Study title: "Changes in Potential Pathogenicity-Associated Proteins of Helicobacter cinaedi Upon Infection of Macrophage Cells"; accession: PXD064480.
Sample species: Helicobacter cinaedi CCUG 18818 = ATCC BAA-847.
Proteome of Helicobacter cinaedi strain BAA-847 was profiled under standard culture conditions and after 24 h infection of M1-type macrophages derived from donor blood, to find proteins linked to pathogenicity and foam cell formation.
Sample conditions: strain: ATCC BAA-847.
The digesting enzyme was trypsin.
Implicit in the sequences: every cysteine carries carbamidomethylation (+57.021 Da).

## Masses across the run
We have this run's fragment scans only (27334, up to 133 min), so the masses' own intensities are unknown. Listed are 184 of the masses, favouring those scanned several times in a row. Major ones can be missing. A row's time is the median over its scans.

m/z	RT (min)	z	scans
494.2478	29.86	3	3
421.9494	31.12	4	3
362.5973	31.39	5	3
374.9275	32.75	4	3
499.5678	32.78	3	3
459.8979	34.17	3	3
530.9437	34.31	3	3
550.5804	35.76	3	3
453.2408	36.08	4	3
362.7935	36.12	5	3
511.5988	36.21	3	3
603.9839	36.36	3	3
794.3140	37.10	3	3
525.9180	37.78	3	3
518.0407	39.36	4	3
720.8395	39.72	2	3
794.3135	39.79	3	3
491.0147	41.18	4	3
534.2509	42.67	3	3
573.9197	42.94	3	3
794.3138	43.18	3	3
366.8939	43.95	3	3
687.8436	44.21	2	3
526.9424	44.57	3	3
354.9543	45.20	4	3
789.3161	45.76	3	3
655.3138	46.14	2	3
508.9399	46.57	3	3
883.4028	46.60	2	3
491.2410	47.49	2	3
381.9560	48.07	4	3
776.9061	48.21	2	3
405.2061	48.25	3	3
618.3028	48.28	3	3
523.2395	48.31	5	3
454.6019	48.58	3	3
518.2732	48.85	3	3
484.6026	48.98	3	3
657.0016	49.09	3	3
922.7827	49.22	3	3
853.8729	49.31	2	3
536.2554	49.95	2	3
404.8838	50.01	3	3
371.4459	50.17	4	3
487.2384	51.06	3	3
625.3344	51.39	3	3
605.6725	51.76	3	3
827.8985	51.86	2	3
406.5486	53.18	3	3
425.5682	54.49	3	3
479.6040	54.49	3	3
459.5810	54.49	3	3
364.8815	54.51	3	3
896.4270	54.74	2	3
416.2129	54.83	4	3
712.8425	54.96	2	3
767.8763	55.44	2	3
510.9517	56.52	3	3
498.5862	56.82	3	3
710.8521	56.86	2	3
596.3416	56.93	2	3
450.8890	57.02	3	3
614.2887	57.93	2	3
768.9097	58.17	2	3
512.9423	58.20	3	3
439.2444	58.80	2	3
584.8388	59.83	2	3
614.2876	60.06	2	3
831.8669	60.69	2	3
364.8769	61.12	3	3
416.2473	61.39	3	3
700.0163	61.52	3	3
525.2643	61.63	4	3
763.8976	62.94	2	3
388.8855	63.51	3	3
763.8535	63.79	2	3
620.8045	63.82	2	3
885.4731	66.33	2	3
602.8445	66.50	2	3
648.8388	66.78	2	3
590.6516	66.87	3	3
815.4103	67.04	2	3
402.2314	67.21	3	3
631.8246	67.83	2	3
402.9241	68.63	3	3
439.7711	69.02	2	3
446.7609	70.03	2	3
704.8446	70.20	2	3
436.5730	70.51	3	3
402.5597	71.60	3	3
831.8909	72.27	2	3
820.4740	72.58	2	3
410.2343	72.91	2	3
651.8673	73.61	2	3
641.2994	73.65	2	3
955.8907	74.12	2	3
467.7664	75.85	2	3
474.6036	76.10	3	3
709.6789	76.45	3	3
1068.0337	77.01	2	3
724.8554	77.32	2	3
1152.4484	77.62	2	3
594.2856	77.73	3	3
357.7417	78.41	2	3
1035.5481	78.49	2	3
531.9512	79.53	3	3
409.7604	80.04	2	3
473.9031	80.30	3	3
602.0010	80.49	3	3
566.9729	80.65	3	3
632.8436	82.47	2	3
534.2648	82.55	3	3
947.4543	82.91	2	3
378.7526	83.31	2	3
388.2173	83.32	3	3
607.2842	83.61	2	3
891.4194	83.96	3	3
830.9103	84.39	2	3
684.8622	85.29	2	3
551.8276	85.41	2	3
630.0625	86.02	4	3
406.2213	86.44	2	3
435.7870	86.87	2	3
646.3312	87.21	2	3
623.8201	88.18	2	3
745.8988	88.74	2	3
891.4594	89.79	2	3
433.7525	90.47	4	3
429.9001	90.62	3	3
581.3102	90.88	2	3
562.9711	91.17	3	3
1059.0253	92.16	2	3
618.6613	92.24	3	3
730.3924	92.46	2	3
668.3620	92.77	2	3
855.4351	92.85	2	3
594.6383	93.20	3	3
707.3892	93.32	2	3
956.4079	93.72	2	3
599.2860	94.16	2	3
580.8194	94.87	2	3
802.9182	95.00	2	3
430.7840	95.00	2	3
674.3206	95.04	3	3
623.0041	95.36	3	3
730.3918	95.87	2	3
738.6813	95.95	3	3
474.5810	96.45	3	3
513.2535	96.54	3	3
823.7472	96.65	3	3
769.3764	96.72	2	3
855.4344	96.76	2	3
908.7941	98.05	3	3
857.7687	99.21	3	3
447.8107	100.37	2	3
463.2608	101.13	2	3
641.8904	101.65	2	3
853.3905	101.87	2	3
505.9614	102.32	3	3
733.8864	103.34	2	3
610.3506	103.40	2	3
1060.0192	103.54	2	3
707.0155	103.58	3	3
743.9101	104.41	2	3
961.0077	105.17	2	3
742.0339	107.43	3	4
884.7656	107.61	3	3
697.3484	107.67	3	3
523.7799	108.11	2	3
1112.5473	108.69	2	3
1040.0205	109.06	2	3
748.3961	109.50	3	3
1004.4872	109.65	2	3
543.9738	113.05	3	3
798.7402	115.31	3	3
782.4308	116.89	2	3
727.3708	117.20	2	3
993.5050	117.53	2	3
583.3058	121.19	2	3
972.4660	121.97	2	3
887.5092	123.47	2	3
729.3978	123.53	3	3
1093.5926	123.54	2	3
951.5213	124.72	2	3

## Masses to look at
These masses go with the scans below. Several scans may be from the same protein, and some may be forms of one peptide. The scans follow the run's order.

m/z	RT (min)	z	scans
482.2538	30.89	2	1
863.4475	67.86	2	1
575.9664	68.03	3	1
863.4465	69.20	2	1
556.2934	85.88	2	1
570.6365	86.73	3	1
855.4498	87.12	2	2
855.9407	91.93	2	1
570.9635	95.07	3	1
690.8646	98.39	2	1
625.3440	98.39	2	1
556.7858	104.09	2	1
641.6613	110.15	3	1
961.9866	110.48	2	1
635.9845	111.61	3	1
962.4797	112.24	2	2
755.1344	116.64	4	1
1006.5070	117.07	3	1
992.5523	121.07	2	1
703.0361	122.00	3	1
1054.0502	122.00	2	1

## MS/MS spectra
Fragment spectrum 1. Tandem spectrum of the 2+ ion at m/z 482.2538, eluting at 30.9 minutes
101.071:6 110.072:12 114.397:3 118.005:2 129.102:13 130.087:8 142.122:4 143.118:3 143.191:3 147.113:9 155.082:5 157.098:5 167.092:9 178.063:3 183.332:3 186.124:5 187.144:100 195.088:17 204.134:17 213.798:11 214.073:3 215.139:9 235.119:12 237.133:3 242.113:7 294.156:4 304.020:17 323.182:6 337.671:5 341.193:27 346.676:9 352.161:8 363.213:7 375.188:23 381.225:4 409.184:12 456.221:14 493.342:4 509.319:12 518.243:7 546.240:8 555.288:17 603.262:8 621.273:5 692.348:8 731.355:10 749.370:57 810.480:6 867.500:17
Labelled peaks: no ion series assigned
Best match: not identified

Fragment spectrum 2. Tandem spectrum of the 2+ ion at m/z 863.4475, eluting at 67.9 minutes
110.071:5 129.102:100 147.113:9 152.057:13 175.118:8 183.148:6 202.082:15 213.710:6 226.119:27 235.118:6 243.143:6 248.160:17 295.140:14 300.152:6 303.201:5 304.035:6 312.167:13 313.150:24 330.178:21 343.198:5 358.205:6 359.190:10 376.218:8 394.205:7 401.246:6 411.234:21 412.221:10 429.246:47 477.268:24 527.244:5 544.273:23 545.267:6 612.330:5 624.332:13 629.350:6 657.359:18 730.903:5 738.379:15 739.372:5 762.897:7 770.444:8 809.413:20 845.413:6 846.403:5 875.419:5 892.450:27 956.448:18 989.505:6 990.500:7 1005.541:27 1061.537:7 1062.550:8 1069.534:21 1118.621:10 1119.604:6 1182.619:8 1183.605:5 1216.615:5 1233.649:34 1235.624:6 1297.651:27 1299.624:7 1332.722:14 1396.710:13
Labelled peaks: 129.102: y1-H2O, 147.113: y1, 202.082: b2, 243.143: int(NK), 248.160: y2, 312.167: b3-H2O, 313.150: b3-NH3, 330.178: b3, 343.198: int(KVD), 358.205: y3-H2O, 359.190: y3-NH3, 376.218: y3, 411.234: b4-H2O, 412.221: b4-NH3, 429.246: b4, 477.268: y4, 527.244: b5-NH3, 544.273: b5, 624.332: y5, 657.359: b6, 738.379: y6, 762.897: y13++, 770.444: b7, 809.413: y7, 892.450: y8-CH4SO, 956.448: y8, 1005.541: y9-CH4SO, 1069.534: y9, 1118.621: y10-CH4SO, 1182.619: y10, 1233.649: y11-CH4SO, 1297.651: y11, 1332.722: y12-CH4SO, 1396.710: y12
Best match: SNKVDIIM[Oxidation]ANFTQTK, probability 99%
Protein: ABC transporter, substrate-binding protein, family 3 (HCCG_01726, A0ABN0BE91)

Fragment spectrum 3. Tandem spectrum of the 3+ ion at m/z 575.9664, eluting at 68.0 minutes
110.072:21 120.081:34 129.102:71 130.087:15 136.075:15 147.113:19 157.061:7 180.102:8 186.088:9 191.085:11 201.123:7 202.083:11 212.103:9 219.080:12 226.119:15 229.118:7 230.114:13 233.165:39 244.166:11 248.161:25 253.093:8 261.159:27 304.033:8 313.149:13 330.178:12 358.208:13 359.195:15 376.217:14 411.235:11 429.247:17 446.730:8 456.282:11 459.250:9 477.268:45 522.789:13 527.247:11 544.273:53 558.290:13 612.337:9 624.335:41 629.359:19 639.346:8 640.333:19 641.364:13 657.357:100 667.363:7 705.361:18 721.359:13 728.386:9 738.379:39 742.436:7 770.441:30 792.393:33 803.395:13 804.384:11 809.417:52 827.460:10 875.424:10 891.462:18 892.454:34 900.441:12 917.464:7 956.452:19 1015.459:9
The same neutral mass as scan 2, in a different charge state and at about the same time. The peaks in common include scan 2's y1, y2, y3, y4, y5, y6, y7 and y8.
Labelled peaks: 120.081: imm F, 129.102: y1-H2O, 130.087: y1-NH3, 147.113: y1, 180.102: y3-NH3++, 186.088: int(AN), 191.085: int(M[Oxidation]A-CO), 201.123: int(DI-CO), 202.083: b2, 212.103: int(TQ-H2O), 219.080: int(M[Oxidation]A), 229.118: int(DI), 230.114: int(TQ), 248.161: y2, 313.149: b3-NH3, 330.178: b3, 358.208: y3-H2O, 359.195: y3-NH3, 376.217: y3, 411.235: b4-H2O, 429.247: b4, 456.282: int(KVDI), 477.268: y4, 527.247: b5-NH3, 544.273: b5, 624.335: y5, 629.359: a6, 639.346: b6-H2O, 640.333: b6-NH3, 657.357: b6, 721.359: y6-NH3, 738.379: y6, 770.441: b7, 792.393: y7-NH3, 809.417: y7, 892.454: y8-CH4SO, 956.452: y8
Best match: SNKVDIIM[Oxidation]ANFTQTK, probability 99%
Protein: ABC transporter, substrate-binding protein, family 3 (HCCG_01726, A0ABN0BE91)

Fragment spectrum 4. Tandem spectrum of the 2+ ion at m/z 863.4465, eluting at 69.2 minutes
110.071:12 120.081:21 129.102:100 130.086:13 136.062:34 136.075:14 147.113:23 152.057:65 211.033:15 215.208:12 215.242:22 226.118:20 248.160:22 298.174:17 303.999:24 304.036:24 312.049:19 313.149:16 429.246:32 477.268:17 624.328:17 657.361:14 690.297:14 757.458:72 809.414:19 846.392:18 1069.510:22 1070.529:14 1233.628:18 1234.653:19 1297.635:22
The same neutral mass as scan 3, in a different charge state. The peaks in common include that scan's b4, b6, y1, y2, y4, y5 and y7.
Labelled peaks: 120.081: imm F, 129.102: y1-H2O, 130.086: y1-NH3, 147.113: y1, 248.160: y2, 313.149: b3-NH3, 429.246: b4, 477.268: y4, 624.328: y5, 657.361: b6, 809.414: y7, 1297.635: y11
Best match: SNKVDIIM[Oxidation]ANFTQTK, probability 99%
Protein: ABC transporter, substrate-binding protein, family 3 (HCCG_01726, A0ABN0BE91)

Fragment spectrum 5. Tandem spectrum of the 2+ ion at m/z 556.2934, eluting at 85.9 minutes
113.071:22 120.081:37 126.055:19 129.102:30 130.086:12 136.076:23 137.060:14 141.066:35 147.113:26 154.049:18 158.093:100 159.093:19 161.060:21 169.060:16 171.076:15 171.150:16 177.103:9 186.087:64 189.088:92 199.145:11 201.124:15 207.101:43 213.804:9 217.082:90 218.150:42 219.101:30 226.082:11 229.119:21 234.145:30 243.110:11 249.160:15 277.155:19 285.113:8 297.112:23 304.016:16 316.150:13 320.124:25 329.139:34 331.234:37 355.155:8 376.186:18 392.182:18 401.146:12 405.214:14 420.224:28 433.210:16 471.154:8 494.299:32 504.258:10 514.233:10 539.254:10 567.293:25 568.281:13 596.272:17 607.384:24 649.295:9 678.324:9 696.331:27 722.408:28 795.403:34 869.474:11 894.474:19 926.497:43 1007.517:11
Labelled peaks: 120.081: imm F, 129.102: y1-H2O, 130.086: y1-NH3, 136.076: imm Y, 147.113: y1, 158.093: a2, 169.060: b2-NH3, 186.087: b2, 201.124: y2-NH3, 218.150: y2, 226.082: b3-NH3, 243.110: b3, 320.124: int(GFD), 331.234: y3, 376.186: int(FDI), 392.182: int(DIY), 433.210: int(GFDI), 494.299: y4, 607.384: y5, 722.408: y6, 869.474: y7, 926.497: y8
Best match: NAGFDIYIAK, probability 99%
Protein: ABC transporter, substrate-binding protein, family 3 (HCCG_01726, A0ABN0BE91)

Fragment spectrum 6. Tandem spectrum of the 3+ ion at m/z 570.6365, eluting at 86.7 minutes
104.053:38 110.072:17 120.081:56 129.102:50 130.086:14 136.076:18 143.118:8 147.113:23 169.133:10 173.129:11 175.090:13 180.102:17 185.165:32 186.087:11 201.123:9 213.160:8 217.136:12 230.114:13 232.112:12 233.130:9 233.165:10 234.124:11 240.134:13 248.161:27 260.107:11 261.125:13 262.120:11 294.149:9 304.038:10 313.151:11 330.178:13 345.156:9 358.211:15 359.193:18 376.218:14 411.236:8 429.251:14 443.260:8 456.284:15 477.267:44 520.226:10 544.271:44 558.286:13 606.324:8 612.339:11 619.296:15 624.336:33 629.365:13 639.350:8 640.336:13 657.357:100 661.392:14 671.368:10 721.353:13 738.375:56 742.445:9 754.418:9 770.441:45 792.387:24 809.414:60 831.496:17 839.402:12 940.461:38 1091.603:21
Against scan 3, the neutral mass is about 15.99 Da lighter. Shared peaks include that scan's b7, y1, y2, y3, y4, y5, y6 and y7. Moved by the same mass: that scan's y8 to 940.461.
Labelled peaks: 104.053: imm M, 120.081: imm F, 129.102: y1-H2O, 130.086: y1-NH3, 147.113: y1, 180.102: y3-NH3++, 186.087: int(AN), 230.114: int(TQ), 234.124: int(NF-CO), 248.161: y2, 262.120: int(NF), 313.151: b3-NH3, 330.178: b3, 358.211: y3-H2O, 359.193: y3-NH3, 376.218: y3, 411.236: b4-H2O, 429.251: b4, 456.284: int(KVDI), 477.267: y4, 544.271: b5, 606.324: y5-H2O, 624.336: y5, 629.365: a6, 639.350: b6-H2O, 640.336: b6-NH3, 657.357: b6, 721.353: y6-NH3, 738.375: y6, 742.445: a7, 770.441: b7, 792.387: y7-NH3, 809.414: y7, 940.461: y8
Best match: SNKVDIIMANFTQTK, probability 99%
Protein: ABC transporter, substrate-binding protein, family 3 (HCCG_01726, A0ABN0BE91)

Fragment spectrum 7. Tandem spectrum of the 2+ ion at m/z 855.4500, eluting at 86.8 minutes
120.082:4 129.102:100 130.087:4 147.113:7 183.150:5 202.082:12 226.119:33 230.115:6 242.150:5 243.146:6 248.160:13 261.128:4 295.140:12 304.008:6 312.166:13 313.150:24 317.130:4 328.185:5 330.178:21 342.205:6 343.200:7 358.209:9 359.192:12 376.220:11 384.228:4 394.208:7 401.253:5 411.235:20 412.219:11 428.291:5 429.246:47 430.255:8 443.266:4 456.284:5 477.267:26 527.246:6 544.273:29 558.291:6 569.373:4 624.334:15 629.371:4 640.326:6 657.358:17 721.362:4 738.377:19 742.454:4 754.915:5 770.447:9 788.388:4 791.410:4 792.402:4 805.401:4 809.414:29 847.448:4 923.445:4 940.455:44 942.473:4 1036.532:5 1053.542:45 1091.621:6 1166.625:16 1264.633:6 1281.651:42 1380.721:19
Same neutral mass as scan 6, in a different charge state and at about the same time. Recurring here: that scan's y1, y2, y3, y4, y5, y6, y7 and y8.
Labelled peaks: 120.082: imm F, 129.102: y1-H2O, 130.087: y1-NH3, 147.113: y1, 202.082: b2, 230.115: int(TQ), 243.146: int(NK), 248.160: y2, 312.166: b3-H2O, 313.150: b3-NH3, 317.130: int(MAN), 328.185: int(VDI), 330.178: b3, 342.205: int(DII), 343.200: int(KVD), 358.209: y3-H2O, 359.192: y3-NH3, 376.220: y3, 401.253: a4, 411.235: b4-H2O, 412.219: b4-NH3, 429.246: b4, 456.284: int(KVDI), 477.267: y4, 527.246: b5-NH3, 544.273: b5, 624.334: y5, 640.326: b6-NH3, 657.358: b6, 738.377: y6, 754.915: y13++, 770.447: b7, 791.410: y7-H2O, 809.414: y7, 940.455: y8, 1053.542: y9, 1166.625: y10, 1264.633: y11-NH3, 1281.651: y11, 1380.721: y12
Best match: SNKVDIIMANFTQTK, probability 99%
Protein: ABC transporter, substrate-binding protein, family 3 (HCCG_01726, A0ABN0BE91)

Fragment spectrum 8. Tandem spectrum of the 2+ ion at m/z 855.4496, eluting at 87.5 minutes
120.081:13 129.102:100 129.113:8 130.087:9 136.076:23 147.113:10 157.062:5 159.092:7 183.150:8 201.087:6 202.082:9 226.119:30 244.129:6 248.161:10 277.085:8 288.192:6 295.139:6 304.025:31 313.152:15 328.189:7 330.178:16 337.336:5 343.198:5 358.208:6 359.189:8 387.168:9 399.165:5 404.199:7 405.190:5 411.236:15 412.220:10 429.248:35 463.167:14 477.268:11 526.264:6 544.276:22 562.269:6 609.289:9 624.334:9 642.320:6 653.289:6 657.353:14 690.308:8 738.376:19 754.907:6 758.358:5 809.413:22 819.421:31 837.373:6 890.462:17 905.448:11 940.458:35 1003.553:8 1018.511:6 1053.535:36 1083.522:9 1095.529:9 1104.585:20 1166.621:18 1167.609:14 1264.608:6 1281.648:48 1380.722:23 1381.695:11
The same precursor as scan 7. The peaks in common include scan 7's y6, y7, y8, y9, y10, y11, y12 and y13++.
Labelled peaks: 120.081: imm F, 129.102: y1-H2O, 130.087: y1-NH3, 147.113: y1, 202.082: b2, 248.161: y2, 313.152: b3-NH3, 328.189: int(VDI), 330.178: b3, 343.198: int(KVD), 358.208: y3-H2O, 359.189: y3-NH3, 411.236: b4-H2O, 412.220: b4-NH3, 429.248: b4, 477.268: y4, 526.264: b5-H2O, 544.276: b5, 624.334: y5, 657.353: b6, 738.376: y6, 754.907: y13++, 809.413: y7, 940.458: y8, 1053.535: y9, 1166.621: y10, 1264.608: y11-NH3, 1281.648: y11, 1380.722: y12
Best match: SNKVDIIMANFTQTK, probability 99%
Protein: ABC transporter, substrate-binding protein, family 3 (HCCG_01726, A0ABN0BE91)

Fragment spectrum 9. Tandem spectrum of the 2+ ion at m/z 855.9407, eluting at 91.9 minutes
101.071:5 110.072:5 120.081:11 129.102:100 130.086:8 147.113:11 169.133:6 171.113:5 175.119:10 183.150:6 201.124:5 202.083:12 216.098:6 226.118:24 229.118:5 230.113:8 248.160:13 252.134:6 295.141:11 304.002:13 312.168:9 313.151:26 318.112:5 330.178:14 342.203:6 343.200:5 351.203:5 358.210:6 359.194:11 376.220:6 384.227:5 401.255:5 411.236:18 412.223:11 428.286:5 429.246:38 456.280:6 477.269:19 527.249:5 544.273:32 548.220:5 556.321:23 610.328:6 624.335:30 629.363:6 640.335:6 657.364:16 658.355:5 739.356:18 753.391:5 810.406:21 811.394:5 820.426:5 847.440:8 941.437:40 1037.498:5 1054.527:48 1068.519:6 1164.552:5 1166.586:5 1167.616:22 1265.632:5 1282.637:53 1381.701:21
Relative to scan 6, this peptide measures about 0.98 Da heavier. Recurring here: scan 6's b4, b5, b6, y1, y2, y3, y4 and y5. Moved by the same mass: scan 6's y6 to 739.356, y7 to 810.406, y8 to 941.437.
Labelled peaks: 101.071: imm Q, 120.081: imm F, 129.102: y1-H2O, 130.086: y1-NH3, 147.113: y1, 201.124: int(DI-CO), 202.083: b2, 229.118: int(DI), 230.113: int(TQ), 248.160: y2, 312.168: b3-H2O, 313.151: b3-NH3, 318.112: int(MAN[Deamidated]), 330.178: b3, 342.203: int(DII), 343.200: int(KVD), 358.210: y3-H2O, 359.194: y3-NH3, 376.220: y3, 401.255: a4, 411.236: b4-H2O, 412.223: b4-NH3, 429.246: b4, 456.280: int(KVDI), 477.269: y4, 527.249: b5-NH3, 544.273: b5, 624.335: y5, 629.363: a6, 640.335: b6-NH3, 657.364: b6, 739.356: y6, 810.406: y7, 941.437: y8, 1037.498: y9-NH3, 1054.527: y9, 1167.616: y10, 1282.637: y11, 1381.701: y12
Best match: SNKVDIIMAN[Deamidated]FTQTK, probability 99%
Protein: ABC transporter, substrate-binding protein, family 3 (HCCG_01726, A0ABN0BE91)

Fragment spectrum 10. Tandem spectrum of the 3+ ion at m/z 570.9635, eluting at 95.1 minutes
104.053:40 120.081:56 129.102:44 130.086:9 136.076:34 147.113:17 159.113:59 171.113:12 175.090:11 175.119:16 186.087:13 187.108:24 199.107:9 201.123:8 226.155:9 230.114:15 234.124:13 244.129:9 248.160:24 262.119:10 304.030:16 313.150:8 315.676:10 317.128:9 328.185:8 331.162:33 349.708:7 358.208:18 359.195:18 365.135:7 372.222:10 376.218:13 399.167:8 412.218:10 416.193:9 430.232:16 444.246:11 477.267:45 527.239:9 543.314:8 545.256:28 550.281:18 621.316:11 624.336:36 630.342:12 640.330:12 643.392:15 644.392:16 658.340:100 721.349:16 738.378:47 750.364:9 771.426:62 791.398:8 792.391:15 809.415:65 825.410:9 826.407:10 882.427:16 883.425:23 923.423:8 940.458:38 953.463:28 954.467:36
Same neutral mass as scan 9, in a different charge state, but 3 min later. A modification may sit on another residue here, which would move the fragments between the two sites. The peaks in common include that scan's y1, y2, y3, y4 and y5.
Labelled peaks: 104.053: imm M, 120.081: imm F, 129.102: y1-H2O, 130.086: y1-NH3, 147.113: y1, 186.087: int(AN), 230.114: int(TQ), 234.124: int(NF-CO), 244.129: int(N[Deamidated]K), 248.160: y2, 262.119: int(NF), 313.150: b3-H2O, 317.128: int(MAN), 328.185: int(VDI), 331.162: b3, 358.208: y3-H2O, 359.195: y3-NH3, 376.218: y3, 412.218: b4-H2O, 430.232: b4, 477.267: y4, 545.256: b5, 624.336: y5, 630.342: a6, 640.330: b6-H2O, 658.340: b6, 721.349: y6-NH3, 738.378: y6, 771.426: b7, 791.398: y7-H2O, 792.391: y7-NH3, 809.415: y7, 923.423: y8-NH3, 940.458: y8
Best match: SN[Deamidated]KVDIIMANFTQTK, probability 95%
Protein: ABC transporter, substrate-binding protein, family 3 (HCCG_01726, A0ABN0BE91)

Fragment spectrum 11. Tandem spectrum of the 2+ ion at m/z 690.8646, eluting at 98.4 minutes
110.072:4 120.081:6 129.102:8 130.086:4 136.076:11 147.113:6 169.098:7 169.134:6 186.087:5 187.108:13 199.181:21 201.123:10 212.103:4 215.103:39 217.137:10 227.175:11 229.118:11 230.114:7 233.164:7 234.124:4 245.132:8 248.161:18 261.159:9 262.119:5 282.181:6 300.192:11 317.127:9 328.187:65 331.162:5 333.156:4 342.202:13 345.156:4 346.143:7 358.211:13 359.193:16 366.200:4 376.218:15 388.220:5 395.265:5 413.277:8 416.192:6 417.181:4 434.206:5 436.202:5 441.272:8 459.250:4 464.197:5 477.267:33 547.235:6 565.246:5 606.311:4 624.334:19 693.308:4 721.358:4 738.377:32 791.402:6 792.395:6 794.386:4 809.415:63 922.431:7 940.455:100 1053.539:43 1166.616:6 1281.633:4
Against scan 8, this peptide measures about 329.17 Da lighter. The peaks in common include that scan's y2, y4, y5, y6, y7, y8, y9 and y10. Moved by the same mass: scan 8's b5 to 215.103 (b2 here), b6 to 328.187 (b3 here).
Labelled peaks: 120.081: imm F, 129.102: y1-H2O, 130.086: y1-NH3, 147.113: y1, 186.087: int(AN), 187.108: a2, 199.181: int(II-CO), 201.123: int(DI-CO), 212.103: int(TQ-H2O), 215.103: b2, 217.137: int(IM-CO), 227.175: int(II), 229.118: int(DI), 230.114: int(TQ), 234.124: int(NF-CO), 245.132: int(IM), 248.161: y2, 262.119: int(NF), 300.192: a3, 317.127: int(MAN), 328.187: b3, 331.162: int(TQT), 333.156: int(ANF), 342.202: int(DII), 358.211: y3-H2O, 359.193: y3-NH3, 376.218: y3, 413.277: a4, 434.206: int(ANFT), 441.272: b4, 464.197: int(MANF), 477.267: y4, 624.334: y5, 721.358: y6-NH3, 738.377: y6, 791.402: y7-H2O, 792.395: y7-NH3, 809.415: y7, 940.455: y8, 1053.539: y9, 1166.616: y10
Best match: VDIIMANFTQTK, probability 99%
Protein: ABC transporter, substrate-binding protein, family 3 (HCCG_01726, A0ABN0BE91)

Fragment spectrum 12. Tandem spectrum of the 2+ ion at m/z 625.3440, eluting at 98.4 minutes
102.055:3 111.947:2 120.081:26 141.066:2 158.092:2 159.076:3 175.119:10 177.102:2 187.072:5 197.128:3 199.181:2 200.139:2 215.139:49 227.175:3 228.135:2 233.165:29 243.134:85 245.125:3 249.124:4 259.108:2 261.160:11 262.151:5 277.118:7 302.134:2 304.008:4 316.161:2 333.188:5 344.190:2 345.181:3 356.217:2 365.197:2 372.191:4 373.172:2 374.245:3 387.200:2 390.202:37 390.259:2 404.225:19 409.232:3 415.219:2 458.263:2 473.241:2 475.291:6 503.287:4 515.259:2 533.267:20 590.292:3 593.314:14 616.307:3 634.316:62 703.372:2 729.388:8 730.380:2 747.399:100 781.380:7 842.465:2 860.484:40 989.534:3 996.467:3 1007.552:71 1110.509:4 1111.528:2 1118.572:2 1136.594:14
Labelled peaks: 102.055: imm E, 120.081: imm F, 141.066: int(AS-H2O), 158.092: y1-NH3, 159.076: int(AS), 175.119: y1, 199.181: int(IL-CO), 215.139: a2, 227.175: int(IL), 233.165: int(FI-CO), 243.134: b2, 245.125: y2-NH3, 249.124: int(EF-CO), 259.108: int(EF-H2O), 261.160: int(FI), 262.151: y2, 277.118: int(EF), 302.134: int(TEA), 316.161: y3-NH3, 333.188: y3, 365.197: y7-H2O++, 372.191: b3-H2O, 373.172: int(TEAA), 374.245: int(FIL), 387.200: y4-NH3, 390.202: b3, 404.225: y4, 415.219: int(LTEA), 475.291: a4, 503.287: b4, 515.259: y5-H2O, 533.267: y5, 616.307: y6-H2O, 634.316: y6, 729.388: y7-H2O, 730.380: y7-NH3, 747.399: y7, 842.465: y8-H2O, 860.484: y8, 989.534: y9-H2O, 1007.552: y9, 1136.594: y10
Best match: IEFILTEAASR, probability 99%
Protein: ABC transporter, substrate-binding protein, family 3 (HCCG_01726, A0ABN0BE91)

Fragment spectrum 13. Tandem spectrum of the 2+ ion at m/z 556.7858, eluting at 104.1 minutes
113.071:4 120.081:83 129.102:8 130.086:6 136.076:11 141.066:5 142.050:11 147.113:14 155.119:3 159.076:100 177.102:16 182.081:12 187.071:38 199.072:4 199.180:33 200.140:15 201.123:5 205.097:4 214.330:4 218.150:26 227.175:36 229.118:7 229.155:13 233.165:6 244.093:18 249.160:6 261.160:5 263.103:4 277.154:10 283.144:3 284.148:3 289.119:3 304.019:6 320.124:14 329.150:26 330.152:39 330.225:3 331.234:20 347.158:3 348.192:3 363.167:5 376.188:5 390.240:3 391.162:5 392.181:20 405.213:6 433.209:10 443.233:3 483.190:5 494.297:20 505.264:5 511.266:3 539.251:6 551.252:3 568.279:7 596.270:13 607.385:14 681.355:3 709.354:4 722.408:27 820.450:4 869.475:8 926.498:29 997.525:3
Against scan 5, this peptide measures about 0.98 Da heavier. Recurring here: scan 5's y1, y2, y3, y4, y5, y6, y7 and y8. Moved by the same mass: scan 5's b2 to 187.071, b3 to 244.093.
Labelled peaks: 120.081: imm F, 129.102: y1-H2O, 130.086: y1-NH3, 136.076: imm Y, 147.113: y1, 159.076: a2, 177.102: int(GF-CO), 187.071: b2, 200.140: y2-H2O, 201.123: y2-NH3, 205.097: int(GF), 218.150: y2, 229.118: int(DI), 244.093: b3, 249.160: int(IY-CO), 263.103: int(FD), 277.154: int(IY), 320.124: int(GFD), 331.234: y3, 348.192: int(YIA), 363.167: a4, 376.188: int(FDI), 390.240: int(IYI), 391.162: b4, 392.181: int(DIY), 433.209: int(GFDI), 494.297: y4, 505.264: int(DIYI), 539.251: int(FDIY), 607.385: y5, 722.408: y6, 869.475: y7, 926.498: y8
Best match: N[Deamidated]AGFDIYIAK, probability 99%
Protein: ABC transporter, substrate-binding protein, family 3 (HCCG_01726, A0ABN0BE91)

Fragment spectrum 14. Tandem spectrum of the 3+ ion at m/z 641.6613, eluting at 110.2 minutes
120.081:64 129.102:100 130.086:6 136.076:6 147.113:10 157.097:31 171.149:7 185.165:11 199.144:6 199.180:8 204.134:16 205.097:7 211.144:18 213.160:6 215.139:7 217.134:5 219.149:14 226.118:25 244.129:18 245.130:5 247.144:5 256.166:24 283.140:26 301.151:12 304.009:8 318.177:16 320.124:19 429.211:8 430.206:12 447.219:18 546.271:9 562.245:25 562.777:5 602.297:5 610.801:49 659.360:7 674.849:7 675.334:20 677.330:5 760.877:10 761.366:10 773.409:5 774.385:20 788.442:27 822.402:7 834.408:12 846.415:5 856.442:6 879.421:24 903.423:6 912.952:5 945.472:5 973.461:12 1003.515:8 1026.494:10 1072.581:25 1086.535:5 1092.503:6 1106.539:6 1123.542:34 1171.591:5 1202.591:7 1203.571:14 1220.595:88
Labelled peaks: 120.081: imm F, 129.102: a2, 130.086: y1-NH3, 147.113: y1, 157.097: b2, 204.134: y2, 205.097: int(FG), 217.134: int(PF-CO), 219.149: int(VF-CO), 244.129: int(DK), 245.130: int(PF), 247.144: int(VF), 256.166: b3, 301.151: y3-NH3, 318.177: y3, 320.124: int(FGD), 429.211: y4-H2O, 447.219: y4, 546.271: int(PPFGF), 562.245: y5, 610.801: y11++, 659.360: int(PPFGFI), 674.849: y12++, 675.334: y6, 677.330: int(PFGFID), 760.877: y14++, 822.402: y7, 834.408: y15++, 879.421: y8, 1026.494: y9, 1123.542: y10, 1202.591: y11-H2O, 1203.571: y11-NH3, 1220.595: y11
Best match: VGVFGDKPPFGFIDENGK, probability 99%
Protein: ABC transporter, substrate-binding protein, family 3 (HCCG_01726, A0ABN0BE91)

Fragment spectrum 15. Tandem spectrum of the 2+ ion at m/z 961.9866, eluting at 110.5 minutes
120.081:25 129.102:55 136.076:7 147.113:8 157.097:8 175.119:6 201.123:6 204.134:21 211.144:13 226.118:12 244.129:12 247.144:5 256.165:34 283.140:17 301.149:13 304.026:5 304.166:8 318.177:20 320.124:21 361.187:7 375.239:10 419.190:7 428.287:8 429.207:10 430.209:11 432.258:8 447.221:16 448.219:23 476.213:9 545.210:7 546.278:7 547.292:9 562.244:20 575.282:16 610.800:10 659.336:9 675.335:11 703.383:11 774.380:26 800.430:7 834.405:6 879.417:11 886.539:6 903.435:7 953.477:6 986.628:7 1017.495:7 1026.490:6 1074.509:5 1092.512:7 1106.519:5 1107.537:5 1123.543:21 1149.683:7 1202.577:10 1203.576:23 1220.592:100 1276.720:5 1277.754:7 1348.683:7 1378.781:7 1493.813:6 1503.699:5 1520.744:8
Same neutral mass as scan 14, in a different charge state and at about the same time. Shared peaks include that scan's y5, y6, y8, y9, y10, y11, y11++ and y15++.
Labelled peaks: 120.081: imm F, 129.102: a2, 147.113: y1, 157.097: b2, 204.134: y2, 244.129: int(DK), 247.144: int(VF), 256.165: b3, 301.149: y3-NH3, 304.166: int(GVF), 318.177: y3, 320.124: int(FGD), 361.187: int(GVFG), 419.190: int(VFGD), 429.207: y4-H2O, 447.221: y4, 448.219: int(FGDK), 562.244: y5, 575.282: b6, 610.800: y11++, 675.335: y6, 703.383: b7, 800.430: b8, 834.405: y15++, 879.417: y8, 903.435: y17-H2O++, 953.477: parent-NH3++, 1026.490: y9, 1106.519: y10-NH3, 1123.543: y10, 1202.577: y11-H2O, 1203.576: y11-NH3, 1220.592: y11, 1348.683: y12, 1503.699: y14-NH3, 1520.744: y14
Best match: VGVFGDKPPFGFIDENGK, probability 99%
Protein: ABC transporter, substrate-binding protein, family 3 (HCCG_01726, A0ABN0BE91)

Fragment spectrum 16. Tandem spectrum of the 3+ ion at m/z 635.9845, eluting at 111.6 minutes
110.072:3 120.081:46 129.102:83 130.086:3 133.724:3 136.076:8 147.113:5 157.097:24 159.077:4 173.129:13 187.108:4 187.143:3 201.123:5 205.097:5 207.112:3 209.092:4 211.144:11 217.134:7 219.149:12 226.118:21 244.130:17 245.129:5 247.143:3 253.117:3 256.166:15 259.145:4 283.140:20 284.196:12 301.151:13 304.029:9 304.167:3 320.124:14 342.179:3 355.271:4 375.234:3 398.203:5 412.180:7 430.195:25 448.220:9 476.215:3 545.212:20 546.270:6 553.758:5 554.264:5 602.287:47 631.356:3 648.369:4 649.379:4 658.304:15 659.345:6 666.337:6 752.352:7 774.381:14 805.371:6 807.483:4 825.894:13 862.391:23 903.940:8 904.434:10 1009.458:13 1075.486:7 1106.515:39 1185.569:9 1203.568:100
Against scan 15, the neutral mass is about 17.03 Da lighter. The peaks in common include that scan's b2, b3 and y1. Shifted by that mass: scan 15's y3 to 301.151, y4 to 430.195, y5 to 545.212, y6 to 658.304, y8 to 862.391.
Labelled peaks: 120.081: imm F, 129.102: a2, 130.086: y1-NH3, 147.113: y1, 157.097: b2, 187.108: y2-NH3, 205.097: int(FG), 217.134: int(PF-CO), 219.149: int(VF-CO), 244.130: int(DK), 245.129: int(PF), 247.143: int(VF), 256.166: b3, 283.140: y3-H2O, 301.151: y3, 304.167: int(GVF), 320.124: int(FGD), 342.179: int(PPF), 398.203: int(GDKP), 412.180: y4-H2O, 430.195: y4, 448.220: int(FGDK), 545.212: y5, 546.270: int(PPFGF), 553.758: y10++, 554.264: y10++ isotope, 602.287: y11++, 658.304: y6, 666.337: y12++, 752.352: y14++, 805.371: y7, 825.894: y15++, 862.391: y8, 903.940: y17++, 904.434: y17++ isotope, 1009.458: y9, 1106.515: y10, 1185.569: y11-H2O, 1203.568: y11
Best match: VGVFGDKPPFGFIDEN[Ammonia-loss]GK, probability 70%
Protein: ABC transporter, substrate-binding protein, family 3 (HCCG_01726, A0ABN0BE91), if the peptide is right

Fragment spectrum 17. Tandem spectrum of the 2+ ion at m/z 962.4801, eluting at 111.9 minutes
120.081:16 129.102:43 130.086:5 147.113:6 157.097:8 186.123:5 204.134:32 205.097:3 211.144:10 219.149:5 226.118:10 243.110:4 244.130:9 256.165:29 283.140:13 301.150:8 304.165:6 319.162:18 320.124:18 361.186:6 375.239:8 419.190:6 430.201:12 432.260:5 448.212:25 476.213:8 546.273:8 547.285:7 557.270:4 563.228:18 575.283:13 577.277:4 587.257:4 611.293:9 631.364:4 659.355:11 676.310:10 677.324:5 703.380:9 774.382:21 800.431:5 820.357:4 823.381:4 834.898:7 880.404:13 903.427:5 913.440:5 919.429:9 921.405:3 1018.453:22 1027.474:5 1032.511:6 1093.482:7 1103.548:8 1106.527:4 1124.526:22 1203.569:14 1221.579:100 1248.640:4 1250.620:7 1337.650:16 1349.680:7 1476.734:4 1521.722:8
Against scan 14, the neutral mass is about 0.98 Da heavier. The peaks in common include that scan's b2, b3, y1 and y2. Moved by the same mass: scan 14's y3 to 319.162, y5 to 563.228, y6 to 676.310, y7 to 823.381, y8 to 880.404.
Labelled peaks: 120.081: imm F, 129.102: a2, 130.086: y1-NH3, 147.113: y1, 157.097: b2, 186.123: y2-H2O, 204.134: y2, 205.097: int(FG), 244.130: int(DK), 256.165: b3, 301.150: y3-H2O, 304.165: int(GVF), 319.162: y3, 320.124: int(FGD), 361.186: int(GVFG), 419.190: int(VFGD), 546.273: int(PPFGF), 547.285: a6, 557.270: b6-H2O, 563.228: y5, 575.283: b6, 611.293: y11++, 659.355: int(PPFGFI), 676.310: y6, 677.324: int(PFGFID), 703.380: b7, 800.431: b8, 823.381: y7, 834.898: y15++, 880.404: y8, 1027.474: y9, 1124.526: y10, 1203.569: y11-H2O, 1221.579: y11, 1248.640: b12, 1349.680: y12, 1521.722: y14
Best match: VGVFGDKPPFGFIDEN[Deamidated]GK, probability 99%
Protein: ABC transporter, substrate-binding protein, family 3 (HCCG_01726, A0ABN0BE91)

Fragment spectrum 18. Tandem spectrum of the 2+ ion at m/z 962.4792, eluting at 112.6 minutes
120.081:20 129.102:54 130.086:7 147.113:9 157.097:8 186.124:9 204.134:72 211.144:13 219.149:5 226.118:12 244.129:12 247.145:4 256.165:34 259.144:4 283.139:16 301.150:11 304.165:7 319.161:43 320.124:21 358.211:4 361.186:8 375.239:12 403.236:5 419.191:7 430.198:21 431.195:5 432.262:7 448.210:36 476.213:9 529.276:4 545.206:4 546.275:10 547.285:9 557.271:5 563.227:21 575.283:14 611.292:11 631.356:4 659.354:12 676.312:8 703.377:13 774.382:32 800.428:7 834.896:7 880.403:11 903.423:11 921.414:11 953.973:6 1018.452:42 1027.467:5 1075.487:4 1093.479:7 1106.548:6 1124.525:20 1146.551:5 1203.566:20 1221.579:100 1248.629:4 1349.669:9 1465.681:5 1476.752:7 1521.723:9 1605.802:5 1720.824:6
Same precursor as scan 17. The peaks in common include that scan's y8, y9, y10, y11, y11++, y12, y14 and y15++.
Labelled peaks: 120.081: imm F, 129.102: a2, 130.086: y1-NH3, 147.113: y1, 157.097: b2, 186.124: y2-H2O, 204.134: y2, 219.149: int(VF-CO), 244.129: int(DK), 247.145: int(VF), 256.165: b3, 301.150: y3-H2O, 304.165: int(GVF), 319.161: y3, 320.124: int(FGD), 361.186: int(GVFG), 375.239: a4, 403.236: b4, 419.191: int(VFGD), 430.198: y4-H2O, 546.275: int(PPFGF), 547.285: a6, 557.271: b6-H2O, 563.227: y5, 575.283: b6, 611.292: y11++, 659.354: int(PPFGFI), 676.312: y6, 703.377: b7, 800.428: b8, 834.896: y15++, 880.403: y8, 953.973: parent-NH3++, 1027.467: y9, 1124.525: y10, 1203.566: y11-H2O, 1221.579: y11, 1248.629: b12, 1349.669: y12, 1476.752: b14, 1521.723: y14, 1605.802: b15, 1720.824: b16
Best match: VGVFGDKPPFGFIDEN[Deamidated]GK, probability 99%
Protein: ABC transporter, substrate-binding protein, family 3 (HCCG_01726, A0ABN0BE91)

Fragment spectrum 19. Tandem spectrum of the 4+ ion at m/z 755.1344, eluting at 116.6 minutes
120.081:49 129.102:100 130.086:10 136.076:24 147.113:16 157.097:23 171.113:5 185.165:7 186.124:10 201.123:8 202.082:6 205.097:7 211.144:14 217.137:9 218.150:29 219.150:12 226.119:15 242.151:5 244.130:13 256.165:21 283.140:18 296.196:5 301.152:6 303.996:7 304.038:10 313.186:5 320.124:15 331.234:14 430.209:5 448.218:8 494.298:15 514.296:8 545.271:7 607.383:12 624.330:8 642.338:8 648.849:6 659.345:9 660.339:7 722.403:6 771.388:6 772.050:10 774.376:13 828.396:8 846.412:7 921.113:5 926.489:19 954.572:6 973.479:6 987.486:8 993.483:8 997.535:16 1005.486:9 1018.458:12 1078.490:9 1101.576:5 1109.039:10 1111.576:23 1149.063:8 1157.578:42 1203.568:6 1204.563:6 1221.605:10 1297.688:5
Labelled peaks: 120.081: imm F, 129.102: a2, 130.086: y1-NH3, 136.076: imm Y, 147.113: y1, 157.097: b2, 186.124: int(GK), 201.123: y2-NH3, 205.097: int(FG), 218.150: y2, 244.130: int(DK), 256.165: b3, 301.152: int(GDK), 320.124: int(FGD), 331.234: y3, 448.218: int(FGDK), 494.298: y4, 607.383: y5, 648.849: y12++, 722.403: y6, 772.050: y21+++, 828.396: y15++, 921.113: y25+++, 926.489: y8, 997.535: y9, 1101.576: b11, 1109.039: y20++, 1111.576: y10, 1149.063: y21-NH3++, 1157.578: y21++, 1221.605: y22++
Best match: VGVFGDKPPFGFIDEN[Deamidated]GKNAGFDIYIAK with an M+1 precursor, probability 90%
Protein: ABC transporter, substrate-binding protein, family 3 (HCCG_01726, A0ABN0BE91)

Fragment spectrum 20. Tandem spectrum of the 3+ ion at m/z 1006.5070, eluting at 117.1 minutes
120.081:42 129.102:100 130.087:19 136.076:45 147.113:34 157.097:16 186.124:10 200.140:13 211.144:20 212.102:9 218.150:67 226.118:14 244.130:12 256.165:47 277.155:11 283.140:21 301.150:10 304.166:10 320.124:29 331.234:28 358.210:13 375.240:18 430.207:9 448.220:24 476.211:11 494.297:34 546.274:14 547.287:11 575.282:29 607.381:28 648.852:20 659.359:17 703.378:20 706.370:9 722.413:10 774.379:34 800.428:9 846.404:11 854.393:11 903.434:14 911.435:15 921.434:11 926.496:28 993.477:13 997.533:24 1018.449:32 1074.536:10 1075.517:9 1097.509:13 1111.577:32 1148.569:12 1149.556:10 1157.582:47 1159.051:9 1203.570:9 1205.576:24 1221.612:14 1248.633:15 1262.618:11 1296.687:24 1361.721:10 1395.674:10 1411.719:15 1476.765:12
Labelled peaks: 120.081: imm F, 129.102: a2, 130.087: y1-NH3, 136.076: imm Y, 147.113: y1, 157.097: b2, 186.124: int(GK), 200.140: y2-H2O, 218.150: y2, 244.130: int(DK), 256.165: b3, 277.155: int(IY), 301.150: int(GDK), 304.166: int(GVF), 320.124: int(FGD), 331.234: y3, 448.220: int(FGDK), 494.297: y4, 546.274: int(PPFGF), 547.287: y10-H2O++, 575.282: b6, 607.381: y5, 648.852: y12++, 659.359: int(PPFGFI), 703.378: b7, 706.370: y13++, 722.413: y6, 800.428: b8, 926.496: y8, 997.533: y9, 1111.577: y10, 1148.569: y21-H2O++, 1157.582: y21++, 1205.576: b23++, 1221.612: y22++, 1248.633: b12, 1296.687: y12, 1361.721: b13, 1411.719: y13, 1476.765: b14
Best match: VGVFGDKPPFGFIDEN[Deamidated]GKNAGFDIYIAK with an M+1 precursor, probability 90%
Protein: ABC transporter, substrate-binding protein, family 3 (HCCG_01726, A0ABN0BE91)

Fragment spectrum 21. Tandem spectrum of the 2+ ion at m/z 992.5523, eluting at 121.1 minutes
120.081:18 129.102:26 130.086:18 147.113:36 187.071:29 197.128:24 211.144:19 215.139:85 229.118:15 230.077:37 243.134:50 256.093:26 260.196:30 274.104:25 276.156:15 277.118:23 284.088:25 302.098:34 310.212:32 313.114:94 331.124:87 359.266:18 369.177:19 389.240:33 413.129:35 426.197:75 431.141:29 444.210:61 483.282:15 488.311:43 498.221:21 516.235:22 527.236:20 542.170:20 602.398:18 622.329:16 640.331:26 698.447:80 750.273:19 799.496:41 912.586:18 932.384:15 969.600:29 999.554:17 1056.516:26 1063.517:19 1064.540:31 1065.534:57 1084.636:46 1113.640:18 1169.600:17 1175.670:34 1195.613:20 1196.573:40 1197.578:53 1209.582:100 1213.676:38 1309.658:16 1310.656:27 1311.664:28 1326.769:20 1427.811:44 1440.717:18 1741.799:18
Labelled peaks: no ion series assigned
Best match: no peptide assigned

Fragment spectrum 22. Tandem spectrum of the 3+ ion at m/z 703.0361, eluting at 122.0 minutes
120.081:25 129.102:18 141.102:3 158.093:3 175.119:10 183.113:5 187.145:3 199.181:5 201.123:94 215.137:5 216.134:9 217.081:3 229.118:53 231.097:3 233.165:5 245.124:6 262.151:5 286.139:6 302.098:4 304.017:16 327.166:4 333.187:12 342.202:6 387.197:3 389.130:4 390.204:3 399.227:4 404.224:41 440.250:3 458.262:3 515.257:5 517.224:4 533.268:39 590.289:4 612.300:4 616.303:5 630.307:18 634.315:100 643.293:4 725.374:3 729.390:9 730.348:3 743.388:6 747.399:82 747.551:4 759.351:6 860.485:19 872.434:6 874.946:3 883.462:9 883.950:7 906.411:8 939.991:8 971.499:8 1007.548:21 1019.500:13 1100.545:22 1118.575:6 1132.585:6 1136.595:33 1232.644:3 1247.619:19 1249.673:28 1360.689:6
Relative to scan 12, the neutral mass is about 857.41 Da heavier. Recurring here: that scan's y3, y4, y5, y6, y7, y8, y9 and y10. Moved by the same mass: that scan's b2 to 1100.545 (b10 here), b3 to 1247.619 (b11 here), b4 to 1360.689 (b12 here).
Labelled peaks: 120.081: imm F, 158.093: y1-NH3, 175.119: y1, 187.145: int(LT-CO), 201.123: a2, 215.137: int(LT), 216.134: int(SK), 217.081: int(ES), 229.118: b2, 231.097: int(TE), 245.124: y2-NH3, 262.151: y2, 286.139: int(LGD), 302.098: int(GDE), 333.187: y3, 342.202: b3, 387.197: y4-NH3, 389.130: int(GDES), 390.204: int(IEF), 399.227: b4, 404.224: y4, 458.262: int(ESKI), 515.257: y5-H2O, 533.268: y5, 616.303: y6-H2O, 634.315: y6, 643.293: b6, 729.390: y7-H2O, 747.399: y7, 860.485: y8, 874.946: y16-NH3++, 883.462: y16++, 939.991: y17++, 971.499: b9, 1007.548: y9, 1100.545: b10, 1118.575: y10-H2O, 1136.595: y10, 1232.644: y11-NH3, 1247.619: b11, 1249.673: y11, 1360.689: b12
Best match: DLLGDESKIEFILTEAASR, probability 99%
Protein: ABC transporter, substrate-binding protein, family 3 (HCCG_01726, A0ABN0BE91)

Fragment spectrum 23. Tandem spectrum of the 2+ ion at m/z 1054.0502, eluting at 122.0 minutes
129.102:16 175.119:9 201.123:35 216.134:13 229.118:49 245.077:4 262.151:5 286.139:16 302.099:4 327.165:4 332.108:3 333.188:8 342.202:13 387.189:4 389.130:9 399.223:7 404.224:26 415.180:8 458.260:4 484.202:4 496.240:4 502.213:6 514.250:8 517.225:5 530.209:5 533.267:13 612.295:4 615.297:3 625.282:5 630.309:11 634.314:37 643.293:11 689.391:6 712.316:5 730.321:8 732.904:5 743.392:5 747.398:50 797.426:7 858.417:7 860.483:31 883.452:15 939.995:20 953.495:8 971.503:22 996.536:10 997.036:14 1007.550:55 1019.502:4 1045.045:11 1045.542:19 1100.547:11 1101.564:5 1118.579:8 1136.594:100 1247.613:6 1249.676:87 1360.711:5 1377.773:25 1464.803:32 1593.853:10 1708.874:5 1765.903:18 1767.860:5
Same neutral mass as scan 22, at another charge and at about the same time. Recurring here: scan 22's y6, y7, y8, y9, y10, y11, y16++ and y17++.
Labelled peaks: 175.119: y1, 201.123: a2, 216.134: int(SK), 229.118: b2, 245.077: int(DE), 262.151: y2, 286.139: int(LGD), 302.099: int(GDE), 332.108: int(DES), 333.188: y3, 342.202: b3, 389.130: int(GDES), 399.223: b4, 404.224: y4, 415.180: int(LGDE), 458.260: int(ESKI), 496.240: b5-H2O, 514.250: b5, 533.267: y5, 615.297: a6, 625.282: b6-H2O, 634.314: y6, 643.293: b6, 689.391: y12++, 712.316: b7-H2O, 730.321: b7, 732.904: y13++, 747.398: y7, 797.426: y14++, 858.417: b8, 860.483: y8, 883.452: y16++, 939.995: y17++, 953.495: b9-H2O, 971.503: b9, 996.536: y18++, 997.036: y18++ isotope, 1007.550: y9, 1045.045: parent-H2O++, 1045.542: parent-NH3++, 1100.547: b10, 1118.579: y10-H2O, 1136.594: y10, 1247.613: b11, 1249.676: y11, 1377.773: y12, 1464.803: y13, 1593.853: y14, 1708.874: y15, 1765.903: y16
Best match: DLLGDESKIEFILTEAASR, probability 99%
Protein: ABC transporter, substrate-binding protein, family 3 (HCCG_01726, A0ABN0BE91)

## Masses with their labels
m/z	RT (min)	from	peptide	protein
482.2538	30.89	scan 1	not assigned	-
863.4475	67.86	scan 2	SNKVDIIM[Oxidation]ANFTQTK	ABC transporter, substrate-binding protein, family 3 (A0ABN0BE91)
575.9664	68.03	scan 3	SNKVDIIM[Oxidation]ANFTQTK	ABC transporter, substrate-binding protein, family 3 (A0ABN0BE91)
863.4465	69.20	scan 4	SNKVDIIM[Oxidation]ANFTQTK	ABC transporter, substrate-binding protein, family 3 (A0ABN0BE91)
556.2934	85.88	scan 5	NAGFDIYIAK	ABC transporter, substrate-binding protein, family 3 (A0ABN0BE91)
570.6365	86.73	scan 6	SNKVDIIMANFTQTK	ABC transporter, substrate-binding protein, family 3 (A0ABN0BE91)
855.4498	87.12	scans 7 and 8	SNKVDIIMANFTQTK	ABC transporter, substrate-binding protein, family 3 (A0ABN0BE91)
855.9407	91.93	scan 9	SNKVDIIMAN[Deamidated]FTQTK	ABC transporter, substrate-binding protein, family 3 (A0ABN0BE91)
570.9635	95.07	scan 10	SN[Deamidated]KVDIIMANFTQTK	ABC transporter, substrate-binding protein, family 3 (A0ABN0BE91)
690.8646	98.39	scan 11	VDIIMANFTQTK	ABC transporter, substrate-binding protein, family 3 (A0ABN0BE91)
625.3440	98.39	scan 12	IEFILTEAASR	ABC transporter, substrate-binding protein, family 3 (A0ABN0BE91)
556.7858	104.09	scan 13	N[Deamidated]AGFDIYIAK	ABC transporter, substrate-binding protein, family 3 (A0ABN0BE91)
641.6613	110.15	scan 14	VGVFGDKPPFGFIDENGK	ABC transporter, substrate-binding protein, family 3 (A0ABN0BE91)
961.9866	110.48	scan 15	VGVFGDKPPFGFIDENGK	ABC transporter, substrate-binding protein, family 3 (A0ABN0BE91)
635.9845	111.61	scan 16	VGVFGDKPPFGFIDEN[Ammonia-loss]GK (uncertain)	ABC transporter, substrate-binding protein, family 3 (A0ABN0BE91), if the peptide is right
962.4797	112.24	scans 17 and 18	VGVFGDKPPFGFIDEN[Deamidated]GK	ABC transporter, substrate-binding protein, family 3 (A0ABN0BE91)
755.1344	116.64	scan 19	VGVFGDKPPFGFIDEN[Deamidated]GKNAGFDIYIAK with an M+1 precursor	ABC transporter, substrate-binding protein, family 3 (A0ABN0BE91)
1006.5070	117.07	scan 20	VGVFGDKPPFGFIDEN[Deamidated]GKNAGFDIYIAK with an M+1 precursor	ABC transporter, substrate-binding protein, family 3 (A0ABN0BE91)
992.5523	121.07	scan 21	not assigned	-
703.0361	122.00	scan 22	DLLGDESKIEFILTEAASR	ABC transporter, substrate-binding protein, family 3 (A0ABN0BE91)
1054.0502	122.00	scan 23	DLLGDESKIEFILTEAASR	ABC transporter, substrate-binding protein, family 3 (A0ABN0BE91)

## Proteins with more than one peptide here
- Scans 2, 3, 4, 5, 6, 7, 8, 9, 10, 11, 12, 13, 14, 15, 17, 18, 19, 20, 22 and 23: 7 peptides of ABC transporter, substrate-binding protein, family 3 (HCCG_01726, A0ABN0BE91). These scans cover residues 55-82, 87-105 and 111-125 of its 286 residues. Scan 16 may belong here too.